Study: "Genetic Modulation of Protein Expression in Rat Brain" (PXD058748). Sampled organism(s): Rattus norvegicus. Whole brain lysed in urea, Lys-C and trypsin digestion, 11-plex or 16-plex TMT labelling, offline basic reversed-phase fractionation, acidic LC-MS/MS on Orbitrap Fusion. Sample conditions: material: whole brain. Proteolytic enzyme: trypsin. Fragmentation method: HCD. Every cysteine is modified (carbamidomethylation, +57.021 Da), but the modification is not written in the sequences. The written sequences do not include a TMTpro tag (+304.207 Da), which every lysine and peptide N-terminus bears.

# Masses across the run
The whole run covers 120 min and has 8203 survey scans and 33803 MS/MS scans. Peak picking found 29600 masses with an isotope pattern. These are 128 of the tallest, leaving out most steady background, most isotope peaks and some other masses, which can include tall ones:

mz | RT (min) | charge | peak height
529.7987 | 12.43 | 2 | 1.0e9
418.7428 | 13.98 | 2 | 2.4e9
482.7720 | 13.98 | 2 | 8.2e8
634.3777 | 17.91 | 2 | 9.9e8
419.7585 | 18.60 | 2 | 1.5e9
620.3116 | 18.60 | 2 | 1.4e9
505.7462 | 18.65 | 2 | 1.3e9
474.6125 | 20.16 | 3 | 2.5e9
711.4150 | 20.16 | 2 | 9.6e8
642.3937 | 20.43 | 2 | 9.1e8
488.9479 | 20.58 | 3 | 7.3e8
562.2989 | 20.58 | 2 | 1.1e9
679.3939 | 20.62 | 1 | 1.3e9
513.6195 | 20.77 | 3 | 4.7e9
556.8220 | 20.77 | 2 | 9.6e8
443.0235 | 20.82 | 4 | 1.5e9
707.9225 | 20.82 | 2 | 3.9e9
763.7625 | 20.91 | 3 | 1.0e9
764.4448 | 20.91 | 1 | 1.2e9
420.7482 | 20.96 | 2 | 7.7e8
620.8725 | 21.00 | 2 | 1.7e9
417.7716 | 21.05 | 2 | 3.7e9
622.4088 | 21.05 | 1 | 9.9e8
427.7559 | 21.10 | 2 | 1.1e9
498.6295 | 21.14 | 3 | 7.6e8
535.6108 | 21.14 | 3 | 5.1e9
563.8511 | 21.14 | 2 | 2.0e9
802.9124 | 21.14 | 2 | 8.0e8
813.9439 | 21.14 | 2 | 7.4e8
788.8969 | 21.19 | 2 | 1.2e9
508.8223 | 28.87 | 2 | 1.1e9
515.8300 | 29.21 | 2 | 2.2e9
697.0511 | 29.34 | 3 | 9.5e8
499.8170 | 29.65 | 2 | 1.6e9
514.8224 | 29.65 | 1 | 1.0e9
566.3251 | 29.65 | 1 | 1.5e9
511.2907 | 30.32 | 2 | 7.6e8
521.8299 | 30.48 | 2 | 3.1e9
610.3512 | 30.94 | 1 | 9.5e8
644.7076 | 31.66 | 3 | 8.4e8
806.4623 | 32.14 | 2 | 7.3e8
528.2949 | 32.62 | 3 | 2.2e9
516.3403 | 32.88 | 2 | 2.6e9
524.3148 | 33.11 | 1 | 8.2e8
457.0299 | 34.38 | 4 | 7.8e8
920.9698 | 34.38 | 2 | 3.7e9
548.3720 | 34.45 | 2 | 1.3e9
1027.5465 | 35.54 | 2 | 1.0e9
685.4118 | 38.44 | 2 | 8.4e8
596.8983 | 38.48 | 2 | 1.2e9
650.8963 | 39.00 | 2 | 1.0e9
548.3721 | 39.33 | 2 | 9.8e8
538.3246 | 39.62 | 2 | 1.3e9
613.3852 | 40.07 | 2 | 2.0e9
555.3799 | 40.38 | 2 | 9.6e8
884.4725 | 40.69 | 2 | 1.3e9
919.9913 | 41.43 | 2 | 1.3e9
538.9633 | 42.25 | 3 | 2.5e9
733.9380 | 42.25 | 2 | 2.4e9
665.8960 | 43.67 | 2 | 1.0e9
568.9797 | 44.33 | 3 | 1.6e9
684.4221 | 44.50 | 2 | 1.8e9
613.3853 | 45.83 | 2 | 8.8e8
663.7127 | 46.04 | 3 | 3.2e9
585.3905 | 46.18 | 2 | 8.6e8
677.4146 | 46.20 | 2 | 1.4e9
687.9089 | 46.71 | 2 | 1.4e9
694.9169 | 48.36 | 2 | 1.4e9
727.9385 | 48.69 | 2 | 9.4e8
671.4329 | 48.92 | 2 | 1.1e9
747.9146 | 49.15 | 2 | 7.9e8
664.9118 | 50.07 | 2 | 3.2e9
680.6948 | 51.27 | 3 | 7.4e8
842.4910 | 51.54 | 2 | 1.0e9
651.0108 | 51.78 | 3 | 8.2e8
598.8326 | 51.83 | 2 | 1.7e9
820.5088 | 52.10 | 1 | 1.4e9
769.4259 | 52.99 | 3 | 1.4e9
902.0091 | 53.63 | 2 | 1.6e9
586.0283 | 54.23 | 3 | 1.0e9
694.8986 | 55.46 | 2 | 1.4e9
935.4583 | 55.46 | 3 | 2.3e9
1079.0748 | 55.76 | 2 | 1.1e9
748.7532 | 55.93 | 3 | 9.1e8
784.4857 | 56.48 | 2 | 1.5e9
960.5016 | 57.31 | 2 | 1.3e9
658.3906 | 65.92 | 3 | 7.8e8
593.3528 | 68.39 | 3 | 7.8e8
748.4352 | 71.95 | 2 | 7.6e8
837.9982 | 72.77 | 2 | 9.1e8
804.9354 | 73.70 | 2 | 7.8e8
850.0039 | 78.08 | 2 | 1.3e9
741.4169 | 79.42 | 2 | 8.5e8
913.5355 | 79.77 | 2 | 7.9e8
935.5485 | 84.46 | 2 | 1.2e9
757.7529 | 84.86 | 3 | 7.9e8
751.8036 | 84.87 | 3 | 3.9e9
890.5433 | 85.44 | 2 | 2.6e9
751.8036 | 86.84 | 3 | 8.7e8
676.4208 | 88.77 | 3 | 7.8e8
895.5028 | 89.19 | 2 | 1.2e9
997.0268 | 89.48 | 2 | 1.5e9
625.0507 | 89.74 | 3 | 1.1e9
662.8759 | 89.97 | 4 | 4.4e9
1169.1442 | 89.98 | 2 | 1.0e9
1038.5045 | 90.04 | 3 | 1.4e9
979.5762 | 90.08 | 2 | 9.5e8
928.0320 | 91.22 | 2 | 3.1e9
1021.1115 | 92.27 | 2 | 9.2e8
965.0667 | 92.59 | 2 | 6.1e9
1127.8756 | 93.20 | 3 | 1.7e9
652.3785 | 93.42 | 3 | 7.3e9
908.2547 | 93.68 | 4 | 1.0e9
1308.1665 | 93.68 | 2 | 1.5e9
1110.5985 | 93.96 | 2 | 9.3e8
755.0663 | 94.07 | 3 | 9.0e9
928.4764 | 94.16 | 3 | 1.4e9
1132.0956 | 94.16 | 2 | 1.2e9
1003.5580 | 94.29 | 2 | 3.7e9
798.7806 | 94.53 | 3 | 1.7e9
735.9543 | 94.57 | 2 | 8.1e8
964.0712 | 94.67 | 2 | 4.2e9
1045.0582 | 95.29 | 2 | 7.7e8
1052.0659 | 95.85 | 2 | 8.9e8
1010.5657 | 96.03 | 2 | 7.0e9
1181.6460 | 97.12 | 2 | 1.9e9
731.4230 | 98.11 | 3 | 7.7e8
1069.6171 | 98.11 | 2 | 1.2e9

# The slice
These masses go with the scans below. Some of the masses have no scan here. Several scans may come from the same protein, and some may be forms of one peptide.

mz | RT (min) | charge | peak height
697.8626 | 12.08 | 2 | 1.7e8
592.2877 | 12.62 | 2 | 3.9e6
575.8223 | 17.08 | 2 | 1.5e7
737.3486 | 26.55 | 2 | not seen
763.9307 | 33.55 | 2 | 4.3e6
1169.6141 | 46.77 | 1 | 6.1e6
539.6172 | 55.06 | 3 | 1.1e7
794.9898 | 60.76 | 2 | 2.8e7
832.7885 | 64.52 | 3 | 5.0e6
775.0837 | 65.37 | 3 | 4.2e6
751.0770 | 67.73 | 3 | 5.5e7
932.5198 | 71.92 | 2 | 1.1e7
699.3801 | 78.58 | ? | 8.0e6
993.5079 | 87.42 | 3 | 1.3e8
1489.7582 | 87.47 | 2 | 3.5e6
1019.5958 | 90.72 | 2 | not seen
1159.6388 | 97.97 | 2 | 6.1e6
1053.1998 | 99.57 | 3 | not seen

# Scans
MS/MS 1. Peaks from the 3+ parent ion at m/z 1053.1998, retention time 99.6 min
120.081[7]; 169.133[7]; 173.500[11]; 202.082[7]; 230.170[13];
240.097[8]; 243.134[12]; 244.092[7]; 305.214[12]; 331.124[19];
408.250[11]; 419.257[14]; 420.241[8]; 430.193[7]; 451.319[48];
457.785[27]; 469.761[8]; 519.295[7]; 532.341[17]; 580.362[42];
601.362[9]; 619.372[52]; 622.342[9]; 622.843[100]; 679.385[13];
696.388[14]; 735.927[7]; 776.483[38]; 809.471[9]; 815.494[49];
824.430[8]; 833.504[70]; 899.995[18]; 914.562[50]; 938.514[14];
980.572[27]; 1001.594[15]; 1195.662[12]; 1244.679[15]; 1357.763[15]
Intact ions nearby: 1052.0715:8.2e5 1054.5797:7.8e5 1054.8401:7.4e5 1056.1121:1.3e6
Peak assignments: 451.32: y1, 824.43: y4, 420.24: b1, 696.39: b3, 809.47: b4, 938.51: b5, 305.21: cleaved tag
Possible identities:
- DYIIEVMDSSMPLIGEHVEEDK (85%)
Source protein: Synapsin-3 (Syn3, O70441)

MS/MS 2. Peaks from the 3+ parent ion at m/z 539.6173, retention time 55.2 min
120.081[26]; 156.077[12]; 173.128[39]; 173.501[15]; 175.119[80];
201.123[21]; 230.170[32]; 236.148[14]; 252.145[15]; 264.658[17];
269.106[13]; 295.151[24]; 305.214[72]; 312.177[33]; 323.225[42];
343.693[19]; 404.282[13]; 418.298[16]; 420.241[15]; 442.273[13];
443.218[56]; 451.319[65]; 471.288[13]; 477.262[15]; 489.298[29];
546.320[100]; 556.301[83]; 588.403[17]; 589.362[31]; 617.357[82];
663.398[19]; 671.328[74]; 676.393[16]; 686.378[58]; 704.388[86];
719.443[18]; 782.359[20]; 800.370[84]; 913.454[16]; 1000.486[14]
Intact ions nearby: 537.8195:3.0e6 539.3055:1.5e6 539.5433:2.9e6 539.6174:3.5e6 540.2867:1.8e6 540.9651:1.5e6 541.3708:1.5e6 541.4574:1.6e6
Peak assignments: 175.12: y1, 671.33: y4, 800.37: y5, 913.45: y6, 1000.49: y7, 617.36: b3, 704.39: b4, 782.36: y5-H2O, 686.38: b4-H2O, 589.36: a3, 676.39: a4, 173.13: int. SI-CO, 201.12: int. SI, 120.08: Imm-F, 305.21: cleaved tag
Possible identities:
- NPTSIEYWFR (95%)
Source protein: Protein phosphatase 2, regulatory subunit B'', alpha (Ppp2r3a, A0A0G2K6D1)

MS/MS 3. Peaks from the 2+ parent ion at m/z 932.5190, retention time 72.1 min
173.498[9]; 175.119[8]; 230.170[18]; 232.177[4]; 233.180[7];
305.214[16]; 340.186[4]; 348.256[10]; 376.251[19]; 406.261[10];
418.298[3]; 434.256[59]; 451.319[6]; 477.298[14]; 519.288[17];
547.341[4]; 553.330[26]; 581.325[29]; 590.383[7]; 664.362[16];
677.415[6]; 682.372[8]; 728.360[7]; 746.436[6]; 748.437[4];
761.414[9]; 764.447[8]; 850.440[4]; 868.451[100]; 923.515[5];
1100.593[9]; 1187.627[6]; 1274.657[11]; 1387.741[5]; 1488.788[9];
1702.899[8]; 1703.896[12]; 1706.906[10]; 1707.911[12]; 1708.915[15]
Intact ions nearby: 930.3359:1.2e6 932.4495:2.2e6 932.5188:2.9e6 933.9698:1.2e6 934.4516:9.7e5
Peak assignments: 175.12: y1, 519.29: y5, 761.41: y7, 1100.59: y10, 1187.63: y11, 1274.66: y12, 1387.74: y13, 1488.79: y14, 376.25: b1, 477.30: b2, 590.38: b3, 677.42: b4, 764.45: b5, 746.44: b5-H2O, 348.26: a1, 923.52: precursor-H2O++, 340.19: int. PLE, 305.21: cleaved tag
Possible identities:
- ATISSPLELEGTVSR (99%)
Source protein: BLOC-1-related complex subunit 6 (Borcs6, Q66H43)

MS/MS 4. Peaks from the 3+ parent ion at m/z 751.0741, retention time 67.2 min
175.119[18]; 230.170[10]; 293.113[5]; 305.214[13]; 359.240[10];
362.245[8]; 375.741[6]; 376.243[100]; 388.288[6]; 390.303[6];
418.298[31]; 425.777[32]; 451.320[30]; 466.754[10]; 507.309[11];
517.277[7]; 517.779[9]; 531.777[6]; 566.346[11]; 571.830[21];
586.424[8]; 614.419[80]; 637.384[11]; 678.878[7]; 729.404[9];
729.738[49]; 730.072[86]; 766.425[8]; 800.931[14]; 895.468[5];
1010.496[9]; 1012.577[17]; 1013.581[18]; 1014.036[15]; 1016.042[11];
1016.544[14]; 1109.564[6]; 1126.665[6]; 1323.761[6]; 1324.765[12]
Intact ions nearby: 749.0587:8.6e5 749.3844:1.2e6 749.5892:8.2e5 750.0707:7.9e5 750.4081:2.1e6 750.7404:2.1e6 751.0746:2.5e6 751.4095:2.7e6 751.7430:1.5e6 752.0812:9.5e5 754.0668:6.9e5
Peak assignments: 451.32: y1, 566.35: y2, 637.38: y3, 766.43: y4, 895.47: y5, 1010.50: y6, 1109.56: y7, 418.30: b1, 614.42: b3, 376.24: b4++, 425.78: b5++, 507.31: b6++, 571.83: b7++, 678.88: b9++, 390.30: a1, 586.42: a3, 293.11: int. YE, 305.21: cleaved tag
Possible identities:
- LPVHVYEVDEEADK (99%)
Source protein: Dedicator of cytokinesis 9 (Dock9, F1LSM8)

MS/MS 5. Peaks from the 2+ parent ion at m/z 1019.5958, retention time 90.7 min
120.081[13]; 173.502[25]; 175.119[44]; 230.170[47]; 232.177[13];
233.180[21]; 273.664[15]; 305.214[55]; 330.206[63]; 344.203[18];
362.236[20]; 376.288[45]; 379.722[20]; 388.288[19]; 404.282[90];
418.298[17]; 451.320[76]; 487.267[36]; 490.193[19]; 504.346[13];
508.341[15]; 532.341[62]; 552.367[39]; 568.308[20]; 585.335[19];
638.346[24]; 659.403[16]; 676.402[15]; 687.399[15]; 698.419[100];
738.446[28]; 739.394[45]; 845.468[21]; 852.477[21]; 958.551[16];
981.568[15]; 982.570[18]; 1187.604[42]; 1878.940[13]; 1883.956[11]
Peak assignments: 451.32: y1, 552.37: y2, 738.45: y3, 981.57: y6, 404.28: b1, 532.34: b2, 845.47: b5, 958.55: b6, 698.42: b4-H2O, 376.29: a1, 504.35: a2, 305.21: cleaved tag, 982.57: y6 isotope
Possible identities:
- VQPSELVGSVWTK (99%)
Source protein: SOS Ras/Rho guanine nucleotide exchange factor 2 (Sos2, A0ABK0M1M3)

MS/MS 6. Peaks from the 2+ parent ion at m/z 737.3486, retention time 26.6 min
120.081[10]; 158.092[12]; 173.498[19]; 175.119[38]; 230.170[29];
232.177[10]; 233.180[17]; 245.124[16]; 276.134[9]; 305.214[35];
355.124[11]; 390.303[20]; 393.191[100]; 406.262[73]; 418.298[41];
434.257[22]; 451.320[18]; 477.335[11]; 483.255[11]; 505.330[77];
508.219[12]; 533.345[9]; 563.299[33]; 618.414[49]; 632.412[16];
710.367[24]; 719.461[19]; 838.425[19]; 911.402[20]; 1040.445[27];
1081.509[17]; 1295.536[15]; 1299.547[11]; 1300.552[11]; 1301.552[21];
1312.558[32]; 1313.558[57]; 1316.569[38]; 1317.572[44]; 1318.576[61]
Peak assignments: 175.12: y1, 393.19: y3, 508.22: y4, 911.40: y7, 1040.45: y8, 434.26: b1, 563.30: b2, 710.37: b3, 838.43: b4, 1081.51: b6, 158.09: y1-NH3, 245.12: y2-NH3, 406.26: a1, 120.08: Imm-F, 305.21: cleaved tag
Possible identities:
- EEFQQDMSR (99%)
Source protein: LARGE xylosyl- and glucuronyltransferase 1 (Large1, A0A0G2K618)

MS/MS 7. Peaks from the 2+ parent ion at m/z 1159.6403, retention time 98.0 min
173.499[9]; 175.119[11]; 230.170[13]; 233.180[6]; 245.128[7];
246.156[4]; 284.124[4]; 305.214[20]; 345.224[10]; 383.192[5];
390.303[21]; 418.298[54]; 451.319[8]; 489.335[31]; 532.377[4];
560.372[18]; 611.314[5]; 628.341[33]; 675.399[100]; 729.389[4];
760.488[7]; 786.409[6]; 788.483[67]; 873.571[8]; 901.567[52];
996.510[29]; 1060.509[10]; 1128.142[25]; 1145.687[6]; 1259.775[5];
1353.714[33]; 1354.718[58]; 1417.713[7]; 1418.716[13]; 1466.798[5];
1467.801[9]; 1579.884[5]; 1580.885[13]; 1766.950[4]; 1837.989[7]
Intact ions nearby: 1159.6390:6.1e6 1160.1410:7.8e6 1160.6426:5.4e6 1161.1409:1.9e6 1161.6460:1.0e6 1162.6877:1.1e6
Peak assignments: 175.12: y1, 246.16: y2, 345.22: y3, 628.34: y6, 729.39: y7, 1060.51: y10, 1417.71: y13, 418.30: b1, 489.34: b2, 560.37: b3, 675.40: b4, 788.48: b5, 901.57: b6, 1145.69: b8, 611.31: y6-NH3, 996.51: y10-CH4SO, 1353.71: y13-CH4SO, 1466.80: y14-CH4SO, 1579.88: y15-CH4SO, 390.30: a1, 532.38: a3, 760.49: a5, 873.57: a6, 245.13: int. PF, 284.12: int. PGE, 383.19: int. PGEV, 305.21: cleaved tag
Possible identities:
- LAADLLPFIPSM[Oxidation]TPGEVAR (99%)
Source protein: FAST kinase domain-containing protein 4 (Tbrg4, Q5M9G9)

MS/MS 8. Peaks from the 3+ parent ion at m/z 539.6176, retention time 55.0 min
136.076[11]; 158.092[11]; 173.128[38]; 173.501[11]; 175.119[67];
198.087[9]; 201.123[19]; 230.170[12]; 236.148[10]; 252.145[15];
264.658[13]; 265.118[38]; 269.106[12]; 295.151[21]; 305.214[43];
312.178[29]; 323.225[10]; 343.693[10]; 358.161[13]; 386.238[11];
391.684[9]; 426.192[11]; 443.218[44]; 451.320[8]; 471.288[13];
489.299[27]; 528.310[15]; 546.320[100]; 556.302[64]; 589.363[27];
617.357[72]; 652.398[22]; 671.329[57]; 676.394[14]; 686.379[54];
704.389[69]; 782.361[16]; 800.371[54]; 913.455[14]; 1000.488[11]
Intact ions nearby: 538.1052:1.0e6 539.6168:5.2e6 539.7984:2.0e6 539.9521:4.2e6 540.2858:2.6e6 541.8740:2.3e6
The same precursor as scan 2 and at about the same time. The peaks in common include that scan's b3, b4, y1, y4, y5, y6 and y7.
Peak assignments: 175.12: y1, 671.33: y4, 800.37: y5, 913.46: y6, 1000.49: y7, 617.36: b3, 704.39: b4, 158.09: y1-NH3, 782.36: y5-H2O, 391.68: y5-H2O++, 686.38: b4-H2O, 589.36: a3, 676.39: a4, 173.13: int. SI-CO, 201.12: int. SI, 136.08: Imm-Y, 305.21: cleaved tag
Possible identities:
- NPTSIEYWFR (95%)
Source protein: Protein phosphatase 2, regulatory subunit B'', alpha (Ppp2r3a, A0A0G2K6D1)

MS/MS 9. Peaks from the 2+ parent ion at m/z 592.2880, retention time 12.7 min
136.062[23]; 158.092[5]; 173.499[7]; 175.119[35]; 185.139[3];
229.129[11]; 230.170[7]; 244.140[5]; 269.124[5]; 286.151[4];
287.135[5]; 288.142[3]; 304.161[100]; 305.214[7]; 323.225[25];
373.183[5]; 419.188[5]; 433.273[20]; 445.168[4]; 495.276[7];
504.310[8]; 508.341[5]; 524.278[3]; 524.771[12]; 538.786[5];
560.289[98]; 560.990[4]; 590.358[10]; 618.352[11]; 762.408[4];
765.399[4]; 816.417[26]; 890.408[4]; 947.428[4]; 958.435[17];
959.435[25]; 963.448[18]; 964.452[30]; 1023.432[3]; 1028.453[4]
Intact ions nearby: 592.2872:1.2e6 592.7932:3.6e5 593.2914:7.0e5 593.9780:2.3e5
Peak assignments: 175.12: y1, 304.16: y2, 419.19: y3, 433.27: b1, 504.31: b2, 618.35: b3, 158.09: y1-NH3, 286.15: y2-H2O, 287.14: y2-NH3, 816.42: b5-CH4SO, 590.36: a3, 560.29: precursor-CH4SO++, 305.21: cleaved tag
Possible identities:
- QANM[Oxidation]DER (99%)
Source protein: Gelsolin (Gsn, Q68FP1)

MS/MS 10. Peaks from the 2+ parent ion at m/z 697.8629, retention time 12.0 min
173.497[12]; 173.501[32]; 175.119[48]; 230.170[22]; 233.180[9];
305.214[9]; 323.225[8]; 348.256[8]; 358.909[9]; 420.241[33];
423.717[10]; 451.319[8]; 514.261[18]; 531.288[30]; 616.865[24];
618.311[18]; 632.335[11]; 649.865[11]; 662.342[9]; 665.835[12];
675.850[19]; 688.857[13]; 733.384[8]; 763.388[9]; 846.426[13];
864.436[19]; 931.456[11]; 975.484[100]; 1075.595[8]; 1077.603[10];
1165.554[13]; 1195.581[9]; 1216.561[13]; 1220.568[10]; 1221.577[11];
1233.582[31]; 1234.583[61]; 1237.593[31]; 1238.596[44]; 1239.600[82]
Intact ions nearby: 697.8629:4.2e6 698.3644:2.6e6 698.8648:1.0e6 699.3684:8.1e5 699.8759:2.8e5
Peak assignments: 175.12: y1, 531.29: y5, 632.34: y6, 733.38: y7, 975.48: y10, 420.24: b1, 662.34: b4, 763.39: b5, 864.44: b6, 514.26: y5-NH3, 846.43: b6-H2O, 688.86: precursor-H2O++, 305.21: cleaved tag
Possible identities:
- DGGQTTPASTR (99%)
Source protein: Gelsolin (Gsn, Q68FP1)

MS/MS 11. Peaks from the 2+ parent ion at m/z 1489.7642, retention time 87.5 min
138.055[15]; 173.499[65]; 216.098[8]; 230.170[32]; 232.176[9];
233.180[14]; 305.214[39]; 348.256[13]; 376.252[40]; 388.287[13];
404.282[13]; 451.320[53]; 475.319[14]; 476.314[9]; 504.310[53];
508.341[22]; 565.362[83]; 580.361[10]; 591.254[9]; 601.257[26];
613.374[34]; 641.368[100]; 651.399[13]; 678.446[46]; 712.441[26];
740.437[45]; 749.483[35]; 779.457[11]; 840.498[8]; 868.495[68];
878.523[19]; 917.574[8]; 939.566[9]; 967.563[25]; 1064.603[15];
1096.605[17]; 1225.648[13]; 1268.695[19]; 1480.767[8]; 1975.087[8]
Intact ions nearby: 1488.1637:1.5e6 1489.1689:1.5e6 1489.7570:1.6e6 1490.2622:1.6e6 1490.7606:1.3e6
Peak assignments: 451.32: y1, 508.34: y2, 565.36: y3, 678.45: y4, 749.48: y5, 878.52: y6, 1064.60: y7, 1268.70: y9, 1480.77: y11, 376.25: b1, 504.31: b2, 641.37: b3, 740.44: b4, 868.50: b5, 967.56: b6, 1096.61: b7, 1225.65: b8, 348.26: a1, 476.31: a2, 613.37: a3, 712.44: a4, 840.50: a5, 939.57: a6, 305.21: cleaved tag
Possible identities:
- AQHVQVEEGSEPDGFWEALGGK (99%)
Source protein: Gelsolin (Gsn, Q68FP1)

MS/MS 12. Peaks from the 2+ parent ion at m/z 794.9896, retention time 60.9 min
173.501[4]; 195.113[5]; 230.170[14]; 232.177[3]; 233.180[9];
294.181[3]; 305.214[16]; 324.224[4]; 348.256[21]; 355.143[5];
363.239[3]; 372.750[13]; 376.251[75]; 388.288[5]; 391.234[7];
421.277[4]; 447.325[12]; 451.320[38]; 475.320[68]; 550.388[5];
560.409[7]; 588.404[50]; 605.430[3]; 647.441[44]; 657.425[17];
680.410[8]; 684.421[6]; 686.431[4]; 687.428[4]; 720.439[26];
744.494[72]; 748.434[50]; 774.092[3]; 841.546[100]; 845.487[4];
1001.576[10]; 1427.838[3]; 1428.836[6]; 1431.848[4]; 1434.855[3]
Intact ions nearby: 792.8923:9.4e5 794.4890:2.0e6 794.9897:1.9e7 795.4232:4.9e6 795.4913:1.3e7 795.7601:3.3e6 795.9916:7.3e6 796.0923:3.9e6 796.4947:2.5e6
Peak assignments: 451.32: y1, 550.39: y2, 647.44: y3, 744.49: y4, 372.75: y4++, 841.55: y5, 421.28: y5++, 1001.58: y6, 376.25: b1, 475.32: b2, 588.40: b3, 748.43: b4, 845.49: b5, 348.26: a1, 447.33: a2, 560.41: a3, 720.44: a4, 195.11: int. PP, 294.18: int. PPV, 355.14: int. CPP, 391.23: int. PPPV, 305.21: cleaved tag
Possible identities:
- AVLCPPPVK (99%)
Source protein: Ras-related C3 botulinum toxin substrate 1 (Rac1, Q6RUV5)

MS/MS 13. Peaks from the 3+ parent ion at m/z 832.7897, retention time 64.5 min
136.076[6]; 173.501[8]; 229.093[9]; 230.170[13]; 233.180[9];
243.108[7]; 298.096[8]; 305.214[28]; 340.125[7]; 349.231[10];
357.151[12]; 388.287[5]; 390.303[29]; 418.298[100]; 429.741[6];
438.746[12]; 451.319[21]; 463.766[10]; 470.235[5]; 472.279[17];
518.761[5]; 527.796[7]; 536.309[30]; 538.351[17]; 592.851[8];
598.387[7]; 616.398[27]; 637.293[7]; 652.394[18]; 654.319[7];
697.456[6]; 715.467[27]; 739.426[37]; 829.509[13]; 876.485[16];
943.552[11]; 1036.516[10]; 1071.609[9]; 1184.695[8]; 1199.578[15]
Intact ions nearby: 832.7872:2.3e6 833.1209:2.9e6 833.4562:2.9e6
Peak assignments: 451.32: y1, 538.35: y2, 652.39: y3, 739.43: y4, 876.49: y5, 438.75: y5++, 1036.52: y6, 518.76: y6++, 1199.58: y7, 418.30: b1, 616.40: b3, 715.47: b4, 829.51: b5, 943.55: b6, 1071.61: b7, 1184.70: b8, 429.74: y5-H2O++, 598.39: b3-H2O, 697.46: b4-H2O, 390.30: a1, 229.09: int. NN, 243.11: int. NQ, 298.10: int. CH, 357.15: int. NNQ, 470.24: int. NNQL, 654.32: int. PTVNNQ, 136.08: Imm-Y, 305.21: cleaved tag
Possible identities:
- LPTVNNQLIYCHSNSK (99%)
Source protein: Calpain-5 (Capn5, G3V7U6)

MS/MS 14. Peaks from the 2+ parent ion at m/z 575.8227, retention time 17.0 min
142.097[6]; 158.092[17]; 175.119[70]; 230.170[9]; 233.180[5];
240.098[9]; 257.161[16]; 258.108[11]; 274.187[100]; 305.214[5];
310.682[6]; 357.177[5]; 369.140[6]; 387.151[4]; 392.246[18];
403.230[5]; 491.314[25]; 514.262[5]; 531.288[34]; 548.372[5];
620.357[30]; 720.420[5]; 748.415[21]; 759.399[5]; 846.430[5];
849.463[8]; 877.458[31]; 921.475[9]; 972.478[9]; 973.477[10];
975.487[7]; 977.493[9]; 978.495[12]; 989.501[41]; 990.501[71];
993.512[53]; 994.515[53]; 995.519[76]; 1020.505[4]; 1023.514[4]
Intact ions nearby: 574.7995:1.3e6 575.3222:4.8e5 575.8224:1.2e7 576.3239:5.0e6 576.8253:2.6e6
Peak assignments: 175.12: y1, 274.19: y2, 403.23: y3, 531.29: y4, 759.40: y6, 392.25: b1, 491.31: b2, 620.36: b3, 748.42: b4, 877.46: b5, 158.09: y1-NH3, 257.16: y2-NH3, 514.26: y4-NH3, 720.42: a4, 849.46: a5, 240.10: int. EQ-H2O, 258.11: int. EQ, 357.18: int. VEQ, 369.14: int. EQE-H2O, 387.15: int. EQE, 305.21: cleaved tag
Possible identities:
- SVEQEVR (99%)
Source protein: FAST kinase domain-containing protein 4 (Tbrg4, Q5M9G9)

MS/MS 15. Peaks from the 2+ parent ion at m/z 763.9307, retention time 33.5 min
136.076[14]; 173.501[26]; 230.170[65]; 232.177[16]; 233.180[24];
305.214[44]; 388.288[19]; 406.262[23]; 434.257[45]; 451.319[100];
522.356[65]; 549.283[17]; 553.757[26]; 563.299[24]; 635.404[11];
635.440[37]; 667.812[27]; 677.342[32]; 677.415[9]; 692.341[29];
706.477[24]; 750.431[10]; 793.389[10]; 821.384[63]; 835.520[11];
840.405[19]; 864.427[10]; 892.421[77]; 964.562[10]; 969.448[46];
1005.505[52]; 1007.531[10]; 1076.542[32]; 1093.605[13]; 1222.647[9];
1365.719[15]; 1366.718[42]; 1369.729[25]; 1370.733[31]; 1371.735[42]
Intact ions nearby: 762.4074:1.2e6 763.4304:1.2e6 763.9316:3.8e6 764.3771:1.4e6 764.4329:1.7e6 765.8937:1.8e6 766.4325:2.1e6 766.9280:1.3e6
Peak assignments: 451.32: y1, 522.36: y2, 635.44: y3, 706.48: y4, 835.52: y5, 964.56: y6, 1093.61: y7, 434.26: b1, 563.30: b2, 692.34: b3, 821.38: b4, 892.42: b5, 1005.51: b6, 1076.54: b7, 406.26: a1, 793.39: a4, 864.43: a5, 305.21: cleaved tag
Possible identities:
- EEEEALAK (99%)
Source protein: Amyloid beta A4 precursor protein-binding family B member 1-interacting protein (Apbb1ip, A0ABK0L790)

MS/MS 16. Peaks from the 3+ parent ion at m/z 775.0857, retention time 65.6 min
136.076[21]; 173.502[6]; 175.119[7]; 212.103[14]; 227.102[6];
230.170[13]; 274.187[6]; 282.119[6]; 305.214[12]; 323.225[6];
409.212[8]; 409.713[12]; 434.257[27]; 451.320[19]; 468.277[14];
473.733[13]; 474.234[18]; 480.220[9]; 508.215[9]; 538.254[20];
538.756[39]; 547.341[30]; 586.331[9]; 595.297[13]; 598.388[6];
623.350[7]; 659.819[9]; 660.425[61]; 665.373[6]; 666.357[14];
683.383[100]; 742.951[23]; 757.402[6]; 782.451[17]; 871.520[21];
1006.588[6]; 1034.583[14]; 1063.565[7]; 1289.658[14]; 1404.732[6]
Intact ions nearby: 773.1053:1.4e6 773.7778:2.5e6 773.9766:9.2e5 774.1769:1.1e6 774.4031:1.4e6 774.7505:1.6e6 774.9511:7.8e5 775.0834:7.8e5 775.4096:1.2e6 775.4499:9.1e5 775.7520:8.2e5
Peak assignments: 175.12: y1, 586.33: y6, 683.38: y7, 782.45: y8, 1063.57: y11, 1289.66: y13, 434.26: b1, 547.34: b2, 660.43: b3, 871.52: b5, 1034.58: b6, 1404.73: b10, 665.37: y7-H2O, 666.36: y7-NH3, 1006.59: a6, 212.10: int. PN, 227.10: int. PE, 282.12: int. SGH, 508.22: int. PESGH, 136.08: Imm-Y, 305.21: cleaved tag
Possible identities:
- EILPNYPESGHVPPLSGGR (99%)
Source protein: Nidogen-2 (Nid2, B5DFC9)

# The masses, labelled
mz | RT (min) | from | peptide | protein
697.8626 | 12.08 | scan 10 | DGGQTTPASTR | Gsn
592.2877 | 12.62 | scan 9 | QANM[Oxidation]DER | Gsn
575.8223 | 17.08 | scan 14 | SVEQEVR | Tbrg4
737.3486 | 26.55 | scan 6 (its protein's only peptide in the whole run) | EEFQQDMSR | Large1 (rests on one peptide)
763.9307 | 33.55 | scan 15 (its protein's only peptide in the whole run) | EEEEALAK | Apbb1ip (rests on one peptide)
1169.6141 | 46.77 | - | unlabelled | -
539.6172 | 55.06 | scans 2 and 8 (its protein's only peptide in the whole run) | NPTSIEYWFR | Ppp2r3a (rests on one peptide)
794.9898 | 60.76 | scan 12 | AVLCPPPVK | Rac1
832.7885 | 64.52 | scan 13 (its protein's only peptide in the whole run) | LPTVNNQLIYCHSNSK | Capn5 (rests on one peptide)
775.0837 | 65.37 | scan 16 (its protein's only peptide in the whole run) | EILPNYPESGHVPPLSGGR | Nid2 (rests on one peptide)
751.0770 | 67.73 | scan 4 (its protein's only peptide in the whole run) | LPVHVYEVDEEADK | Dock9 (rests on one peptide)
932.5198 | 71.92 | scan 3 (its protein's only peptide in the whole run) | ATISSPLELEGTVSR | Borcs6 (rests on one peptide)
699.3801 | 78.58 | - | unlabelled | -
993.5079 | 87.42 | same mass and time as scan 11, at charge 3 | AQHVQVEEGSEPDGFWEALGGK | Gsn
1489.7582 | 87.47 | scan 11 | AQHVQVEEGSEPDGFWEALGGK | Gsn
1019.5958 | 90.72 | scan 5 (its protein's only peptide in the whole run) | VQPSELVGSVWTK | Sos2 (rests on one peptide)
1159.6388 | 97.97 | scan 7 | LAADLLPFIPSM[Oxidation]TPGEVAR | Tbrg4
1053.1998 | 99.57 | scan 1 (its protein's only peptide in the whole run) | DYIIEVMDSSMPLIGEHVEEDK | Syn3 (rests on one peptide)

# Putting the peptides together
- Scans 7 and 14: 2 peptides of FAST kinase domain-containing protein 4 (Tbrg4, Q5M9G9). These scans cover residues 165-171 and 314-332 of its 629 residues.
- Scans 9, 10 and 11: 3 peptides of Gelsolin (Gsn, Q68FP1). These scans cover residues 347-353, 552-562 and 625-646 of its 780 residues.